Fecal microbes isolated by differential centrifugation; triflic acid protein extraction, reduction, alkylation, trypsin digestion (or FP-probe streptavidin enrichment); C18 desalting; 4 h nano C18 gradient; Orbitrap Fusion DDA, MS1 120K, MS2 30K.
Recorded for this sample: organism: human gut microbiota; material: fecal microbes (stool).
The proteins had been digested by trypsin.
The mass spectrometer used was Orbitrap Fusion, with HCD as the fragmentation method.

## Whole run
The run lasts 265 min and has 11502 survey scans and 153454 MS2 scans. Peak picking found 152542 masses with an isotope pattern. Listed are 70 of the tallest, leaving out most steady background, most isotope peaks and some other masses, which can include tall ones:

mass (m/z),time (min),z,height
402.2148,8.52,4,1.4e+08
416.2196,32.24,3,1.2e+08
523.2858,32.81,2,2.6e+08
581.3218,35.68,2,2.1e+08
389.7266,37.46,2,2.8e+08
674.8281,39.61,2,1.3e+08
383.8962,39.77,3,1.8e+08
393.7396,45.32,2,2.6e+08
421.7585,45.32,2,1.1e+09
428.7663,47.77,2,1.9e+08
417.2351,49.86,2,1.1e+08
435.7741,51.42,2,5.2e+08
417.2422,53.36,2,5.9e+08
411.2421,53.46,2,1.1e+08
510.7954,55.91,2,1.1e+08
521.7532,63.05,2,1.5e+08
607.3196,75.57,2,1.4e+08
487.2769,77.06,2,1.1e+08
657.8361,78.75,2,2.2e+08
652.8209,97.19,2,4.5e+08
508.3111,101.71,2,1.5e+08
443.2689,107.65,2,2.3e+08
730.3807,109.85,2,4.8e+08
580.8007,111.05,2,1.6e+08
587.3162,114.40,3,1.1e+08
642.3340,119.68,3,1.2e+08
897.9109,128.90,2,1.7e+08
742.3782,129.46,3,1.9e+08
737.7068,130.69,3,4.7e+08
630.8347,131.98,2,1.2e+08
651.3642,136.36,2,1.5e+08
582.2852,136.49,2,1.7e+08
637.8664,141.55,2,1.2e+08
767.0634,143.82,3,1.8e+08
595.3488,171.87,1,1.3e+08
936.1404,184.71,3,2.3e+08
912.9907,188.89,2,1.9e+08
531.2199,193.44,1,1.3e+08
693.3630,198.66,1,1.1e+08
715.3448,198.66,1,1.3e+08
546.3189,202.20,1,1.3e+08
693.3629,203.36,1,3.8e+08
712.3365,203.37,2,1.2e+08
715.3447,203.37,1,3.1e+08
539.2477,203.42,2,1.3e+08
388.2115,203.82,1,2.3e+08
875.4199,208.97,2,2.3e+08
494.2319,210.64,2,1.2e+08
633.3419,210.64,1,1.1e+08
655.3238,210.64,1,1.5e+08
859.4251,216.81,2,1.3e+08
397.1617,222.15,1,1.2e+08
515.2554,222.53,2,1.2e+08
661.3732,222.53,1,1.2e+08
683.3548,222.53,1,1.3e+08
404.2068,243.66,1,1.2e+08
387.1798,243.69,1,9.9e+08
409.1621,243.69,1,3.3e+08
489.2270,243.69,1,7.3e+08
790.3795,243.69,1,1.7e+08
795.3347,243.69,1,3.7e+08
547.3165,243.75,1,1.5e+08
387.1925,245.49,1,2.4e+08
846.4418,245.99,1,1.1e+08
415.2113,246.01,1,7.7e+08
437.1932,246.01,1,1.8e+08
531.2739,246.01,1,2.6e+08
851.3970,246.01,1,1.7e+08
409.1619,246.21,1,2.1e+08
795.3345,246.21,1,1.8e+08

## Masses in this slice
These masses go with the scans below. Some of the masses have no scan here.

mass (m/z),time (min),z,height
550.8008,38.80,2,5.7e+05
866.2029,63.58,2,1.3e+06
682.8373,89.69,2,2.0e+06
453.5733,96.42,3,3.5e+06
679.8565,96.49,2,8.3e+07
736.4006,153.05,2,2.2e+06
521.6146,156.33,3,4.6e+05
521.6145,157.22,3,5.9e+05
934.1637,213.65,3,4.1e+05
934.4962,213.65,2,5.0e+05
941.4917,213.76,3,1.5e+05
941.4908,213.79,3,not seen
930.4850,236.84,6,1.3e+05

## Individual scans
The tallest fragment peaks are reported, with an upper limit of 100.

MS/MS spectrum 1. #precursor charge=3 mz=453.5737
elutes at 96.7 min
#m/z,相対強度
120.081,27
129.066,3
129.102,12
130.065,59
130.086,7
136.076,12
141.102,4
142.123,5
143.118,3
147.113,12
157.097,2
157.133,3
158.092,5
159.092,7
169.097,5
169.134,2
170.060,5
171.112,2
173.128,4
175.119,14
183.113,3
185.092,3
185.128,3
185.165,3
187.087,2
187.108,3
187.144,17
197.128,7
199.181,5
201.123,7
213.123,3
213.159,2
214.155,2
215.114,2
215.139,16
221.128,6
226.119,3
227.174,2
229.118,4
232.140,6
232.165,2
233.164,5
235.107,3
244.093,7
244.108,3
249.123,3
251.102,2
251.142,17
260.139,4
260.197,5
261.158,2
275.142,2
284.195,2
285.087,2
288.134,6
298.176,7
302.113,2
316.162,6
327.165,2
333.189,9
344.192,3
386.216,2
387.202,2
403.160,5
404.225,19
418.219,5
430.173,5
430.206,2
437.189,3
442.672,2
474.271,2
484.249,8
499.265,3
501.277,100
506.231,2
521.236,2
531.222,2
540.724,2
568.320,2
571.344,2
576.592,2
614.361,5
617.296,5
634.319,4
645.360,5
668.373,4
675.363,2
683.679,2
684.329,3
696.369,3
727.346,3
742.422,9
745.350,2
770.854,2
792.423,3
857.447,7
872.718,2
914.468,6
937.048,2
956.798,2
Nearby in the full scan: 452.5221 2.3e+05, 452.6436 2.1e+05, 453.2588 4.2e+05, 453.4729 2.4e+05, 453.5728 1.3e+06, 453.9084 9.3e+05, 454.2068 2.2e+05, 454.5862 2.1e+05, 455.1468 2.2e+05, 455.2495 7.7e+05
Rank 1: ITTWN(deam)QLPATGR (0.98)
Fragment ions: 141.10 internal PA-CO, 158.09 y1-NH3, 159.09 immonium W, 169.10 internal PA, 175.12 y1, 187.14 a2, 197.13 b2-H2O, 215.11 y2-NH3, 215.14 b2, 232.14 y2, 244.09 internal N(deam)Q, 251.14 y5^2+, 260.14 internal TW-CO, 288.13 internal TW, 298.18 b3-H2O, 302.11 internal WN(deam), 316.16 y3-NH3, 327.17 internal PATG, 333.19 y3, 386.22 y4-H2O, 387.20 y4-NH3, 403.16 internal TWN(deam), 404.23 y4, 430.17 internal WN(deam)Q, 501.28 y5, 531.22 internal TWN(deam)Q, 614.36 y6, 617.30 b5, 727.35 b6-H2O, 742.42 y7, 745.35 b6, 857.45 y8

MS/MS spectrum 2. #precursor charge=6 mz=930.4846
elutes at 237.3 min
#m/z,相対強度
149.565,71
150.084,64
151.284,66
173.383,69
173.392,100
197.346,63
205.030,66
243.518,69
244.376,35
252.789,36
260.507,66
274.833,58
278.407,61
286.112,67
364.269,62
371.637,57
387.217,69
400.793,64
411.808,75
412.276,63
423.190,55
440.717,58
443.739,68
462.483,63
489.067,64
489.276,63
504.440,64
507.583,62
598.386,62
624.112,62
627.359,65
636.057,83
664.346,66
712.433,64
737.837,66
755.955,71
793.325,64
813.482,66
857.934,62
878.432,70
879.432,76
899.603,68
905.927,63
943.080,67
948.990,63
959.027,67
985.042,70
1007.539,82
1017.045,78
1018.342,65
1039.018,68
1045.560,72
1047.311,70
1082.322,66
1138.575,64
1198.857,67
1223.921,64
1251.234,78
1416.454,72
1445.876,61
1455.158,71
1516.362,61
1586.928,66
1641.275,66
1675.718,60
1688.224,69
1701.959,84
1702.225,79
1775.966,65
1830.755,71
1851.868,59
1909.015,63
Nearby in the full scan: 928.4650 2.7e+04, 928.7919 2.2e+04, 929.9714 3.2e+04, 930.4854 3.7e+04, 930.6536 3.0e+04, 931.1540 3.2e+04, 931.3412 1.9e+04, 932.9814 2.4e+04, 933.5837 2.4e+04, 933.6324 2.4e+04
Rank 1: none found

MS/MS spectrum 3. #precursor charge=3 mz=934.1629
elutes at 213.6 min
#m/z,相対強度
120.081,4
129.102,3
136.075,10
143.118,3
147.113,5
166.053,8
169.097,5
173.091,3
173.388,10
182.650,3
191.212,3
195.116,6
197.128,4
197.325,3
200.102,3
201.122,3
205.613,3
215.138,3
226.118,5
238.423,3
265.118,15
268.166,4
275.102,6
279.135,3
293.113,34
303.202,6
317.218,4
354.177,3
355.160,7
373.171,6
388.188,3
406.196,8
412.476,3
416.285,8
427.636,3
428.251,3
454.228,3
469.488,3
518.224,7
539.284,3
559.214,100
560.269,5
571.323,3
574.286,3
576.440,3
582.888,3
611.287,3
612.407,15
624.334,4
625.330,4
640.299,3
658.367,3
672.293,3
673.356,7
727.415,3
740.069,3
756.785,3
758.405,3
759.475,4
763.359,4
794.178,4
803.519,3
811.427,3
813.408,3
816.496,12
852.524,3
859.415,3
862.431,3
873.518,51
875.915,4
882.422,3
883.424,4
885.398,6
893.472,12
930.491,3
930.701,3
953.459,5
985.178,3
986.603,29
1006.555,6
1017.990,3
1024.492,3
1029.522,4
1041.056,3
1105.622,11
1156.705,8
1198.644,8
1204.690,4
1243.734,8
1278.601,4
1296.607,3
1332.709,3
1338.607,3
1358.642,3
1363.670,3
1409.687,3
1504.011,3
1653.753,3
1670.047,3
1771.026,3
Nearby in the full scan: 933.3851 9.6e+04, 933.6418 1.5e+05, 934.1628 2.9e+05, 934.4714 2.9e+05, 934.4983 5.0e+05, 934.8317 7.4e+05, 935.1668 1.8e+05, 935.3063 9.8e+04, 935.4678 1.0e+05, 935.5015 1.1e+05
Rank 1: EYIPAVGEGIEEAAQSGILGGFPVLGVK (0.99)
Fragment ions: 120.08 immonium F, 129.10 y1-H2O, 136.08 immonium Y, 147.11 y1, 265.12 a2, 268.17 internal PAV, 275.10 b2-H2O, 293.11 b2, 303.20 y3, 388.19 b3-H2O, 406.20 b3, 416.29 y4, 454.23 internal PAVGE, 574.29 b5, 612.41 y6, 673.36 b6, 759.48 y7, 816.50 y8, 859.42 b8, 873.52 y9, 986.60 y10, 1029.52 b10, 1156.71 y12, 1243.73 y13, 1358.64 b13

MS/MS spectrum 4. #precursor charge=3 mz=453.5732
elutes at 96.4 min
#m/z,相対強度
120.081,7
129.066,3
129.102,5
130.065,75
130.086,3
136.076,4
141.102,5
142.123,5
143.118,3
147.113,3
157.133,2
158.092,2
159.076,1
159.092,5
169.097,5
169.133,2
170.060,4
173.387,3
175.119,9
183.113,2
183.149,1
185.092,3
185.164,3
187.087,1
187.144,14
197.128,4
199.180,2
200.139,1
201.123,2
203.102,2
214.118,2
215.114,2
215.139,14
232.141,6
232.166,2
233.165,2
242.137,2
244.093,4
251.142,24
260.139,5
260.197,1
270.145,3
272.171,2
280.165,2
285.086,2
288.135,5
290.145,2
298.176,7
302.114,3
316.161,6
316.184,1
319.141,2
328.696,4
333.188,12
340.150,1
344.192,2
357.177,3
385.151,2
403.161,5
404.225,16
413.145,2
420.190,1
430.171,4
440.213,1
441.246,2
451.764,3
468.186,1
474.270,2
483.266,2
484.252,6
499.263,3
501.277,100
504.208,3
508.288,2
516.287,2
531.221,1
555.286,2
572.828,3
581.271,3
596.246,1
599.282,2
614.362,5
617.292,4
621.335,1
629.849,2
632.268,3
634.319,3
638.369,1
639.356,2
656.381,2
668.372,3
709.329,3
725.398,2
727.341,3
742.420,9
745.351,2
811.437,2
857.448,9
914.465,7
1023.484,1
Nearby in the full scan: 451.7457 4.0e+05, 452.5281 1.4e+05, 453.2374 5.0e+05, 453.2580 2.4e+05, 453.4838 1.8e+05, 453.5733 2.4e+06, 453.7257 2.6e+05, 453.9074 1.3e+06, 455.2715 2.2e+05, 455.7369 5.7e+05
Same precursor as scan 1 and at about the same time. The peaks in common include scan 1's y2, y3, y4, y5, y5^2+, y6, y7 and y8.
Rank 1: ITTWN(deam)QLPATGR (0.99)
Fragment ions: 141.10 internal PA-CO, 158.09 y1-NH3, 159.08 internal TG, 159.09 immonium W, 169.10 internal PA, 175.12 y1, 185.09 internal TT-H2O, 187.14 a2, 197.13 b2-H2O, 203.10 internal TT, 215.11 y2-NH3, 215.14 b2, 232.14 y2, 242.14 y5-H2O^2+, 244.09 internal N(deam)Q, 251.14 y5^2+, 260.14 internal TW-CO, 270.15 internal PAT, 288.14 internal TW, 298.18 b3-H2O, 302.11 internal WN(deam), 316.16 y3-NH3, 316.18 b3, 333.19 y3, 357.18 internal N(deam)QL, 385.15 internal TWN(deam)-H2O, 403.16 internal TWN(deam), 404.23 y4, 430.17 internal WN(deam)Q, 483.27 y5-H2O, 484.25 b4-H2O, 501.28 y5, 504.21 internal TTWN(deam), 531.22 internal TWN(deam)Q, 599.28 b5-H2O, 614.36 y6, 617.29 b5, 725.40 y7-NH3, 727.34 b6-H2O, 742.42 y7, 745.35 b6, 857.45 y8

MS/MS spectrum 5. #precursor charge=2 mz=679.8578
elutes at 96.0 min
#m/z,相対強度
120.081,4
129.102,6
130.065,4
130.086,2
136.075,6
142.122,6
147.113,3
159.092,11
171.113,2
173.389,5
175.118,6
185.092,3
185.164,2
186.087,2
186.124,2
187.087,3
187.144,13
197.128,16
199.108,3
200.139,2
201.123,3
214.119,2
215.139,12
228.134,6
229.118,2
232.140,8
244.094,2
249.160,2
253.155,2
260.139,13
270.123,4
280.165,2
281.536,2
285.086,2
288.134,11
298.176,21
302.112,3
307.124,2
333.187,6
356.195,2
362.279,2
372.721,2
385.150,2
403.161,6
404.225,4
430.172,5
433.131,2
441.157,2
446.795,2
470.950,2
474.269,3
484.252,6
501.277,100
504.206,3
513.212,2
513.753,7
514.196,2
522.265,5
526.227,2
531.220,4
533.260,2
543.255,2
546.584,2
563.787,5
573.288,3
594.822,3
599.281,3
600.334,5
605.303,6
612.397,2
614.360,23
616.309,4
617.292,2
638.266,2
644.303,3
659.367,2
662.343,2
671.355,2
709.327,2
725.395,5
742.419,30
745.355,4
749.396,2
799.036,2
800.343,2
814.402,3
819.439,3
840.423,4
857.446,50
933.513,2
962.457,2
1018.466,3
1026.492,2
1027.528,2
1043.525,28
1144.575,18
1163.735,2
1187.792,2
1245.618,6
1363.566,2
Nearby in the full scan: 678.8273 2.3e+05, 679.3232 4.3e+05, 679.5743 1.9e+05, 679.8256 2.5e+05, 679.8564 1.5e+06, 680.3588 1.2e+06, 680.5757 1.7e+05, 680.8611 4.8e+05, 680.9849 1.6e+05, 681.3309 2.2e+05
Same neutral mass as scan 1, in a different charge state. Shared peaks include scan 1's y1, y2, y3, y4, y5, y6, y7 and y8.
Rank 1: ITTWN(deam)QLPATGR (0.99)
Fragment ions: 159.09 immonium W, 175.12 y1, 187.14 a2, 197.13 b2-H2O, 215.14 b2, 232.14 y2, 244.09 internal N(deam)Q, 260.14 internal TW-CO, 270.12 internal TW-H2O, 288.13 internal TW, 298.18 b3-H2O, 302.11 internal WN(deam), 333.19 y3, 385.15 internal TWN(deam)-H2O, 403.16 internal TWN(deam), 404.23 y4, 430.17 internal WN(deam)Q, 484.25 b4-H2O, 501.28 y5, 504.21 internal TTWN(deam), 513.75 y9-NH3^2+, 522.27 y9^2+, 531.22 internal TWN(deam)Q, 543.26 internal WN(deam)QL, 563.79 y10-H2O^2+, 599.28 b5-H2O, 614.36 y6, 617.29 b5, 725.40 y7-NH3, 742.42 y7, 745.36 b6, 840.42 b7-H2O, 857.45 y8, 1026.49 y9-NH3, 1043.53 y9, 1144.58 y10, 1245.62 y11

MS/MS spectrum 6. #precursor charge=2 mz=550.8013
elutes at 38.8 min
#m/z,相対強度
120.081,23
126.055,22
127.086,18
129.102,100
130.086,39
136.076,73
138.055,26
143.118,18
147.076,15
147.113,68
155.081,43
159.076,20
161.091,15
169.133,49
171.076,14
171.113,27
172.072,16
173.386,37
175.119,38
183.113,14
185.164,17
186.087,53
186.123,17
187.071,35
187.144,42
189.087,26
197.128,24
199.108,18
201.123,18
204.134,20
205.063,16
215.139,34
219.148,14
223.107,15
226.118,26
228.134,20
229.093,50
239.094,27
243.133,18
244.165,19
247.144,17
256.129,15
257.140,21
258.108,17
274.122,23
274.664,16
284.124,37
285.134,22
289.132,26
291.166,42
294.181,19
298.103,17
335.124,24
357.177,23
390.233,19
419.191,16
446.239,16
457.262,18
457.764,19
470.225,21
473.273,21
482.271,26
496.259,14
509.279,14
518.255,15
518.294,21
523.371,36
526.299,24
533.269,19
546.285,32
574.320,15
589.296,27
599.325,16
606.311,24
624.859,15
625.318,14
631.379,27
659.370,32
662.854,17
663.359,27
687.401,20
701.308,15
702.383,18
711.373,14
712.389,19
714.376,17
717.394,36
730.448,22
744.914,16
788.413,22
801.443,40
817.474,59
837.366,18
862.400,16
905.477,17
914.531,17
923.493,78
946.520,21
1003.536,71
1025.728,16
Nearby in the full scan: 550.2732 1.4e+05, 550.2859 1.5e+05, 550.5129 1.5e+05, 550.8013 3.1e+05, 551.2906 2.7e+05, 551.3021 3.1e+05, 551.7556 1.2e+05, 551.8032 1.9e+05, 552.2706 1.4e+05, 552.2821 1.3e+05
Rank 1: PGESVIQVSGK (0.99)
Fragment ions: 127.09 a2, 129.10 y1-H2O, 130.09 y1-NH3, 147.11 y1, 155.08 b2, 186.12 y2-H2O, 204.13 y2, 256.13 a3, 284.12 b3, 291.17 y3, 390.23 y4, 470.23 b5, 518.29 y5, 631.38 y6, 711.37 b7, 730.45 y7, 817.47 y8, 946.52 y9, 1003.54 y10

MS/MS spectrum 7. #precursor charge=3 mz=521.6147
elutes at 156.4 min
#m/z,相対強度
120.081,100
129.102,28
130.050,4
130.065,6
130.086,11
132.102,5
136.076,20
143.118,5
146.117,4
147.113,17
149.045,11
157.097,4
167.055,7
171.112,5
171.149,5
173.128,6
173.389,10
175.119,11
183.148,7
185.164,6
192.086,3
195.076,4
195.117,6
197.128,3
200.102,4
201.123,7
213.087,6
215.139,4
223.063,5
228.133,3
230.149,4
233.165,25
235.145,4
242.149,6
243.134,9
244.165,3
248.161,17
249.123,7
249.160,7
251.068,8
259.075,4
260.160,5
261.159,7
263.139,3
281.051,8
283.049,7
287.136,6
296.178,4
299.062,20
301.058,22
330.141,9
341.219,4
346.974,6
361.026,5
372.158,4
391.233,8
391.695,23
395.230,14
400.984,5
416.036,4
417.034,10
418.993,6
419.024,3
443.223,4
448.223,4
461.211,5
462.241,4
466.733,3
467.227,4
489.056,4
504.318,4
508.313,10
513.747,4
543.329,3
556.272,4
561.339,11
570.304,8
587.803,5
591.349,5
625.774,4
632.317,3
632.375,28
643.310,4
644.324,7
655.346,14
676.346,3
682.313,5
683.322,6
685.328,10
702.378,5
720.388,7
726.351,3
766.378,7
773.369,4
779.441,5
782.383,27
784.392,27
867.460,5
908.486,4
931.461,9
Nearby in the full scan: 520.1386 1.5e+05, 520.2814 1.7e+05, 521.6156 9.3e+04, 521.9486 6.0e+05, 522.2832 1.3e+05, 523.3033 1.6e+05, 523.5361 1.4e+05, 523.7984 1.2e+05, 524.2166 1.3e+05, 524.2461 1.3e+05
Rank 1: KYVIGAFEMLYTK (0.99)
Fragment ions: 120.08 immonium F, 129.10 y1-H2O, 130.09 y1-NH3, 136.08 immonium Y, 147.11 y1, 230.15 y2-H2O, 242.15 internal IGA, 248.16 y2, 341.22 internal VIGA, 391.23 b3, 504.32 b4, 543.33 b5-H2O, 561.34 b5, 632.38 b6, 655.35 y5, 766.38 y6-H2O, 779.44 b7, 784.39 y6, 908.49 b8, 931.46 y7

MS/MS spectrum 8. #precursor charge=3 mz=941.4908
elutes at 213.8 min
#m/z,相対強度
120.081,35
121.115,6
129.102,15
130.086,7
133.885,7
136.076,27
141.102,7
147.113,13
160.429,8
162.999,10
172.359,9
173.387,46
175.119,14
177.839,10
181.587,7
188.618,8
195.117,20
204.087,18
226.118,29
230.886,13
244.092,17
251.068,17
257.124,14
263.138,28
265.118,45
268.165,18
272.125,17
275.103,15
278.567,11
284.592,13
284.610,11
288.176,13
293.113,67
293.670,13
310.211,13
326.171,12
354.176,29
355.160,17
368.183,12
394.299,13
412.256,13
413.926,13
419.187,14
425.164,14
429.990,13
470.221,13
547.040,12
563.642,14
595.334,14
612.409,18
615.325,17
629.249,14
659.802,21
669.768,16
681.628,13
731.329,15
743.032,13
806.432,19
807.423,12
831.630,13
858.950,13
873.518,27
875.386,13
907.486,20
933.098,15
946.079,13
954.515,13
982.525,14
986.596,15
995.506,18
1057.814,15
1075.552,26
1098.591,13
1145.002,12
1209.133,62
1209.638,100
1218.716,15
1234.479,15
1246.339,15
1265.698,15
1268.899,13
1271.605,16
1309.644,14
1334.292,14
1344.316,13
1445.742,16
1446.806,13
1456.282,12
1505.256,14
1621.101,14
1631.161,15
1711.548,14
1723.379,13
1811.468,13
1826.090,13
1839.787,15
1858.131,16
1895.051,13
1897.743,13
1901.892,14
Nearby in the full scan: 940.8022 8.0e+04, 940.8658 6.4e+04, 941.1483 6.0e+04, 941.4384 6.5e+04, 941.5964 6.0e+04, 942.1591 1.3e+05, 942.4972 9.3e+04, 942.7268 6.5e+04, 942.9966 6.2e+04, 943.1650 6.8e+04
Rank 1: EYIPAVGEGIEEAAQSGILGGFPVLGVK plus a sodium ion in place of a proton (+21.982 Da), site not determined (0.40) or none of these (0.60)
Fragment ions: 120.08 immonium F, 129.10 y1-H2O, 130.09 y1-NH3, 136.08 immonium Y, 147.11 y1, 244.09 internal GEG, 265.12 a2, 268.17 internal PAV, 272.13 internal EAA, 275.10 b2-H2O, 293.11 b2, 310.21 internal PVL, 612.41 y6, 806.43 y25^3+, 873.52 y9, 982.53 y20^2+, 986.60 y10, 1075.55 y22^2+, 1209.13 y25^2+, 1209.64 y25^2+ iso1

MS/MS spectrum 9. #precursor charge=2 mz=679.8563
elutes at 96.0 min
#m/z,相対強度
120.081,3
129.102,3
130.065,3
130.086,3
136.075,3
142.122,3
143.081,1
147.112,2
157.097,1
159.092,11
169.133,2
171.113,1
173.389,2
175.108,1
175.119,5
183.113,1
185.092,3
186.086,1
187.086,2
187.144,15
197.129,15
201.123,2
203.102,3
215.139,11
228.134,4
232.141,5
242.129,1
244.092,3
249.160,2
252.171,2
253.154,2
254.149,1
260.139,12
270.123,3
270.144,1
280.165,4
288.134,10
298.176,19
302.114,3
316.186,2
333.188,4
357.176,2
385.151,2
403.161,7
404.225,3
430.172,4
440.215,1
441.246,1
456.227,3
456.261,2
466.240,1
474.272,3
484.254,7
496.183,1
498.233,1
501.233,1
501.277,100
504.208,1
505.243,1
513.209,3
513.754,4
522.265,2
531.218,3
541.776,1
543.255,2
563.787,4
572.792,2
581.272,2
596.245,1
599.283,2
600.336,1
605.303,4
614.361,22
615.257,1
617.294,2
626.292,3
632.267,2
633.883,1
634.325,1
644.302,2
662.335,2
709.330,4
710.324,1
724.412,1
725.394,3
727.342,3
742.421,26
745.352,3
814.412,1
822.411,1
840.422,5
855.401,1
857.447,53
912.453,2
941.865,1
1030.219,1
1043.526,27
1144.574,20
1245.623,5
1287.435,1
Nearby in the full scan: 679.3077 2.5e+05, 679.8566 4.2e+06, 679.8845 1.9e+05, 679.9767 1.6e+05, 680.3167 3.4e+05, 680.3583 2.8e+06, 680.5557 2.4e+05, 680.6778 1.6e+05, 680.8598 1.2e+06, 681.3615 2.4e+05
The same neutral mass as scan 4, at another charge and at about the same time. The peaks in common include scan 4's y1, y2, y3, y4, y5, y6, y7 and y8.
Rank 1: ITTWN(deam)QLPATGR (0.99)
Fragment ions: 159.09 immonium W, 175.11 internal TT-CO, 175.12 y1, 185.09 internal TT-H2O, 187.14 a2, 197.13 b2-H2O, 203.10 internal TT, 215.14 b2, 232.14 y2, 244.09 internal N(deam)Q, 260.14 internal TW-CO, 270.12 internal TW-H2O, 270.14 internal PAT, 288.13 internal TW, 298.18 b3-H2O, 302.11 internal WN(deam), 316.19 b3, 333.19 y3, 357.18 internal N(deam)QL, 385.15 internal TWN(deam)-H2O, 403.16 internal TWN(deam), 404.23 y4, 430.17 internal WN(deam)Q, 484.25 b4-H2O, 501.28 y5, 504.21 internal TTWN(deam), 513.75 y9-NH3^2+, 522.27 y9^2+, 531.22 internal TWN(deam)Q, 543.26 internal WN(deam)QL, 563.79 y10-H2O^2+, 572.79 y10^2+, 599.28 b5-H2O, 614.36 y6, 617.29 b5, 724.41 y7-H2O, 725.39 y7-NH3, 727.34 b6-H2O, 742.42 y7, 745.35 b6, 840.42 b7-H2O, 857.45 y8, 1043.53 y9, 1144.57 y10, 1245.62 y11

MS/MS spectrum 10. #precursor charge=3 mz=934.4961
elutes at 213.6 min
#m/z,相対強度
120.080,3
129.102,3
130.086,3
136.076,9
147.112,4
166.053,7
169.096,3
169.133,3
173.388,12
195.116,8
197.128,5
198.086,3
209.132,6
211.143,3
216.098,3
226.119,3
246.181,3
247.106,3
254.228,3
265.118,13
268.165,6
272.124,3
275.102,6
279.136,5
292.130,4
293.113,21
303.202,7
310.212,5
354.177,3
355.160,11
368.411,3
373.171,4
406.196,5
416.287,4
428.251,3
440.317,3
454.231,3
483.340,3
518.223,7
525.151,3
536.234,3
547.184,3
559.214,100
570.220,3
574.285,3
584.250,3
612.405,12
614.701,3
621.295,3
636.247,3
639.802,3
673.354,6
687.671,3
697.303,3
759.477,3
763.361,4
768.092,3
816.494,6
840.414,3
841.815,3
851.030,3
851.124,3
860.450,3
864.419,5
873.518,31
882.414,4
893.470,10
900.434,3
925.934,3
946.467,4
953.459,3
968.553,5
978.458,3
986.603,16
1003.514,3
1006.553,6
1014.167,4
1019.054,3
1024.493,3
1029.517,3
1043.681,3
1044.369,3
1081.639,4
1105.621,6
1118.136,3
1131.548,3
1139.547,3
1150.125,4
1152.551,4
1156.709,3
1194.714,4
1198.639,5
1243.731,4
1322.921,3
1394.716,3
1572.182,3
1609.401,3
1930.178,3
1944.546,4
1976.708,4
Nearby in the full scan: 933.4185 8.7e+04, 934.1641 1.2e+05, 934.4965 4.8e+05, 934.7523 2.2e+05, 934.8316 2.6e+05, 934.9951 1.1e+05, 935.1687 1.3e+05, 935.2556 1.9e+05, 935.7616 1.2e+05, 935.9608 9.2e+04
Rank 1: EYIPAVGEGIEEAAQSGILGGFPVLGVK with an M+1 precursor (0.90) or EYIPAVGEGIEEAAQ(deam)SGILGGFPVLGVK (0.10)
Fragment ions (best match): 120.08 immonium F, 129.10 y1-H2O, 130.09 y1-NH3, 136.08 immonium Y, 147.11 y1, 246.18 y2, 265.12 a2, 268.17 internal PAV, 272.12 internal EAA, 275.10 b2-H2O, 293.11 b2, 303.20 y3, 310.21 internal PVL, 406.20 b3, 416.29 y4, 454.23 internal PAVGE, 574.29 b5, 612.41 y6, 673.35 b6, 759.48 y7, 816.49 y8, 873.52 y9, 986.60 y10, 1029.52 b10, 1156.71 y12, 1243.73 y13

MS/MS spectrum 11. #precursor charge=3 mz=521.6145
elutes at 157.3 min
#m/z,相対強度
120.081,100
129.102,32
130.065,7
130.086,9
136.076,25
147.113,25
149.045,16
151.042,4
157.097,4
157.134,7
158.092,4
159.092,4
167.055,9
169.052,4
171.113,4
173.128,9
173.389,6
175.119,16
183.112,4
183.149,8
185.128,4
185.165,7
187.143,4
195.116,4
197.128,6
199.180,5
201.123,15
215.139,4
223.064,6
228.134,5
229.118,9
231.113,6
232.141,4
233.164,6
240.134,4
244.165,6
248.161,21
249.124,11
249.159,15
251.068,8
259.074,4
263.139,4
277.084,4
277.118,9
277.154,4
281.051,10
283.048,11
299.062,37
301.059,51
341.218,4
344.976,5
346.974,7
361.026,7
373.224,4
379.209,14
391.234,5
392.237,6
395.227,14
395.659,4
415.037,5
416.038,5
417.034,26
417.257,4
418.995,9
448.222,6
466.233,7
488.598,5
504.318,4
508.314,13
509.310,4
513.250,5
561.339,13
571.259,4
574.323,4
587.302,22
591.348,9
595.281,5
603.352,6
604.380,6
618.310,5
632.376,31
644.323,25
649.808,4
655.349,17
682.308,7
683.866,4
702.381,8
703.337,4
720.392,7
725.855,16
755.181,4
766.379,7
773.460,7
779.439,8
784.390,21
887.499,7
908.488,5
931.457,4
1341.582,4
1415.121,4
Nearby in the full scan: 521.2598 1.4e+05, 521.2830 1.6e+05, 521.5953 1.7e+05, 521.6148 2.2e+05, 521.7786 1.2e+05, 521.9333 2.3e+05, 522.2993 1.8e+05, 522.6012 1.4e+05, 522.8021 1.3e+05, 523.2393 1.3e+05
Same precursor as scan 7. The peaks in common include that scan's b6, b7, b8, y1, y2, y5, y6 and y7.
Rank 1: KYVIGAFEMLYTK (0.99)
Fragment ions: 120.08 immonium F, 129.10 y1-H2O, 130.09 y1-NH3, 136.08 immonium Y, 147.11 y1, 248.16 y2, 341.22 internal VIGA, 373.22 b3-H2O, 391.23 b3, 466.23 y7^2+, 504.32 b4, 561.34 b5, 604.38 a6, 632.38 b6, 655.35 y5, 766.38 y6-H2O, 779.44 b7, 784.39 y6, 908.49 b8, 931.46 y7

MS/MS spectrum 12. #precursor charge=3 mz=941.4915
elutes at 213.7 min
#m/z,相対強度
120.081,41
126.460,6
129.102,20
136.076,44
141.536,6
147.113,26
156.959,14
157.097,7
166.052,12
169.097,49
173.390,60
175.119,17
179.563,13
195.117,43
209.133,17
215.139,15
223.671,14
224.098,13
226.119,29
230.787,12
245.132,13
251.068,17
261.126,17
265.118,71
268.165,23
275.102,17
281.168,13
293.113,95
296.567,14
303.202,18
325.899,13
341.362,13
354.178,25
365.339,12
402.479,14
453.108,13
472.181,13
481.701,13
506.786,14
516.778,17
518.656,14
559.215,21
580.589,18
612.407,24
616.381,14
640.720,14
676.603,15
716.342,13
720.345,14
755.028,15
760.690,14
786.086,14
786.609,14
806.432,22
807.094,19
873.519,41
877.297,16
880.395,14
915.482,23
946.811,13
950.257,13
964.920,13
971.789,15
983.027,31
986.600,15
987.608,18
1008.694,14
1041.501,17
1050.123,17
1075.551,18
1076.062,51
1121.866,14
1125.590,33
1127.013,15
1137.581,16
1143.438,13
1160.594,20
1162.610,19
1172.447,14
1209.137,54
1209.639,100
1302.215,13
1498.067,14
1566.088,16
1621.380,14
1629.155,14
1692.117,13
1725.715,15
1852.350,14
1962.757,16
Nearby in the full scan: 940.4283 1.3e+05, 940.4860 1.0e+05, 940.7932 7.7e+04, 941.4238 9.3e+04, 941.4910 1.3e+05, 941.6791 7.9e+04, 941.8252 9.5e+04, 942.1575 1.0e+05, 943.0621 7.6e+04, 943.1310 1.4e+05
Rank 1: EYIPAVGEGIEEAAQSGILGGFPVLGVK + a sodium ion in place of a proton (+21.982 Da) (site open) (0.40) or none of these (0.60)
Fragment ions: 120.08 immonium F, 129.10 y1-H2O, 136.08 immonium Y, 147.11 y1, 265.12 a2, 268.17 internal PAV, 275.10 b2-H2O, 293.11 b2, 303.20 y3, 612.41 y6, 806.43 y25^3+, 873.52 y9, 986.60 y10, 987.61 y10 iso1, 1075.55 y22^2+, 1209.14 y25^2+, 1209.64 y25^2+ iso1

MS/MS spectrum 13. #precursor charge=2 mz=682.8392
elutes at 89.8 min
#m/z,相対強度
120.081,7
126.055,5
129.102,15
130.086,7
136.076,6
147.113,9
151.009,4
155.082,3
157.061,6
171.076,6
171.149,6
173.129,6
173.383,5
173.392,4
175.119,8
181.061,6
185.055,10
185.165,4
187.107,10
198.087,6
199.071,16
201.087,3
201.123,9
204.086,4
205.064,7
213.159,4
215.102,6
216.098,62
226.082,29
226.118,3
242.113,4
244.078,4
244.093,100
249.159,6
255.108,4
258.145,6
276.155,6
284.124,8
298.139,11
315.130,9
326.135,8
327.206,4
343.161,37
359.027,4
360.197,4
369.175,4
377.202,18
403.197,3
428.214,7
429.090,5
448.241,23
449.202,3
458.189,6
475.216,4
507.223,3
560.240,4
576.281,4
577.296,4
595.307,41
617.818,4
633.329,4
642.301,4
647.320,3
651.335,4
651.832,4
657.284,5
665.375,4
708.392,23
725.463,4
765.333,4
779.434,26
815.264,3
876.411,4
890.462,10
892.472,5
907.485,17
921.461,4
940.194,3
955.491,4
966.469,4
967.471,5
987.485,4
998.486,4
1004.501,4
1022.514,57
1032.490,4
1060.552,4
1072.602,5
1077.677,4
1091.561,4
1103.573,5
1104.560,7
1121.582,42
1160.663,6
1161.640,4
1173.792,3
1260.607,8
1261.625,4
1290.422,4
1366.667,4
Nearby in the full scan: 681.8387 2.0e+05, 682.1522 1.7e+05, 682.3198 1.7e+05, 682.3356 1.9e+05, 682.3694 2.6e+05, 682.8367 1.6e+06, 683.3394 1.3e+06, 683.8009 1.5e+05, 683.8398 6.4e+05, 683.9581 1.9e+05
Rank 1: NEVDQAIFATEK (0.99)
Fragment ions: 120.08 immonium F, 129.10 y1-H2O, 130.09 y1-NH3, 147.11 y1, 187.11 internal VD-CO, 215.10 internal VD, 216.10 a2, 226.08 b2-H2O, 244.09 b2, 258.15 y2-H2O, 276.16 y2, 315.13 internal DQA, 326.14 b3-NH3, 343.16 b3, 377.20 y3, 428.21 internal DQAI, 448.24 y4, 449.20 internal FATE, 458.19 b4, 577.30 y5-H2O, 595.31 y5, 657.28 b6, 708.39 y6, 779.43 y7, 890.46 y8-NH3, 907.49 y8, 1004.50 y9-H2O, 1022.51 y9, 1103.57 y10-H2O, 1104.56 y10-NH3, 1121.58 y10

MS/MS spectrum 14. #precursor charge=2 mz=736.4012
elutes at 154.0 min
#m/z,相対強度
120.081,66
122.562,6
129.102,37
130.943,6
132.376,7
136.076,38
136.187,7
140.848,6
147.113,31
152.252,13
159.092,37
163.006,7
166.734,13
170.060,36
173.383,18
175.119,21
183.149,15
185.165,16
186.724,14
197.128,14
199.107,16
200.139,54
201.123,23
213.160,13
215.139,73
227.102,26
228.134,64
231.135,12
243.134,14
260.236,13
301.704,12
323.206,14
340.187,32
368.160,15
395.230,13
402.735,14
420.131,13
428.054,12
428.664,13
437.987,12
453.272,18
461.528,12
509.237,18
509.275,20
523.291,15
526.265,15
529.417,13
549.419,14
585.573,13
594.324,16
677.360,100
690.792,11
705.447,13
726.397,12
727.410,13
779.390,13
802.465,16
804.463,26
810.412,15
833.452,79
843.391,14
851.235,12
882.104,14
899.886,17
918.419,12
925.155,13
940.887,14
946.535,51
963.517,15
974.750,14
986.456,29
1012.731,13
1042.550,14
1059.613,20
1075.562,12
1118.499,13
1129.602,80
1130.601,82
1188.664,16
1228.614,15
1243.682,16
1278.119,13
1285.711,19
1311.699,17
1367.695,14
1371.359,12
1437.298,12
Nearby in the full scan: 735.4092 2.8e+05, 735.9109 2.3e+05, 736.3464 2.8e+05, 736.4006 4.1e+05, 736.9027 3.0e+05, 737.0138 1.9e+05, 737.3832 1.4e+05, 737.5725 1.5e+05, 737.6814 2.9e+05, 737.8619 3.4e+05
Rank 1: WPELIGVPAQYAK (0.99)
Fragment ions: 129.10 y1-H2O, 136.08 immonium Y, 147.11 y1, 159.09 immonium W, 200.14 y2-H2O, 201.12 y2-NH3, 340.19 internal PEL, 453.27 internal PELI, 509.28 y4, 526.27 b4, 677.36 y6, 833.45 y8, 946.54 y9, 963.52 b9, 1059.61 y10, 1188.66 y11, 1285.71 y12

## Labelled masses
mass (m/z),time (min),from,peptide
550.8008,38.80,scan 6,PGESVIQVSGK
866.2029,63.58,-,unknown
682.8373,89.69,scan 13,NEVDQAIFATEK
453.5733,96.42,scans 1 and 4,ITTWN(deam)QLPATGR
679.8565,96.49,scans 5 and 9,ITTWN(deam)QLPATGR
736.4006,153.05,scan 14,WPELIGVPAQYAK
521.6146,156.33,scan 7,KYVIGAFEMLYTK
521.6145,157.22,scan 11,KYVIGAFEMLYTK
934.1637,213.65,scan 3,EYIPAVGEGIEEAAQSGILGGFPVLGVK
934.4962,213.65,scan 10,EYIPAVGEGIEEAAQSGILGGFPVLGVK with an M+1 precursor
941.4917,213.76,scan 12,EYIPAVGEGIEEAAQSGILGGFPVLGVK with a sodium ion in place of a proton (+21.982 Da) (unlocalised) (only a guess)
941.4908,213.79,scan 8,EYIPAVGEGIEEAAQSGILGGFPVLGVK + a sodium ion in place of a proton (+21.982 Da) (site open) (only a guess)
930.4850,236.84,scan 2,unknown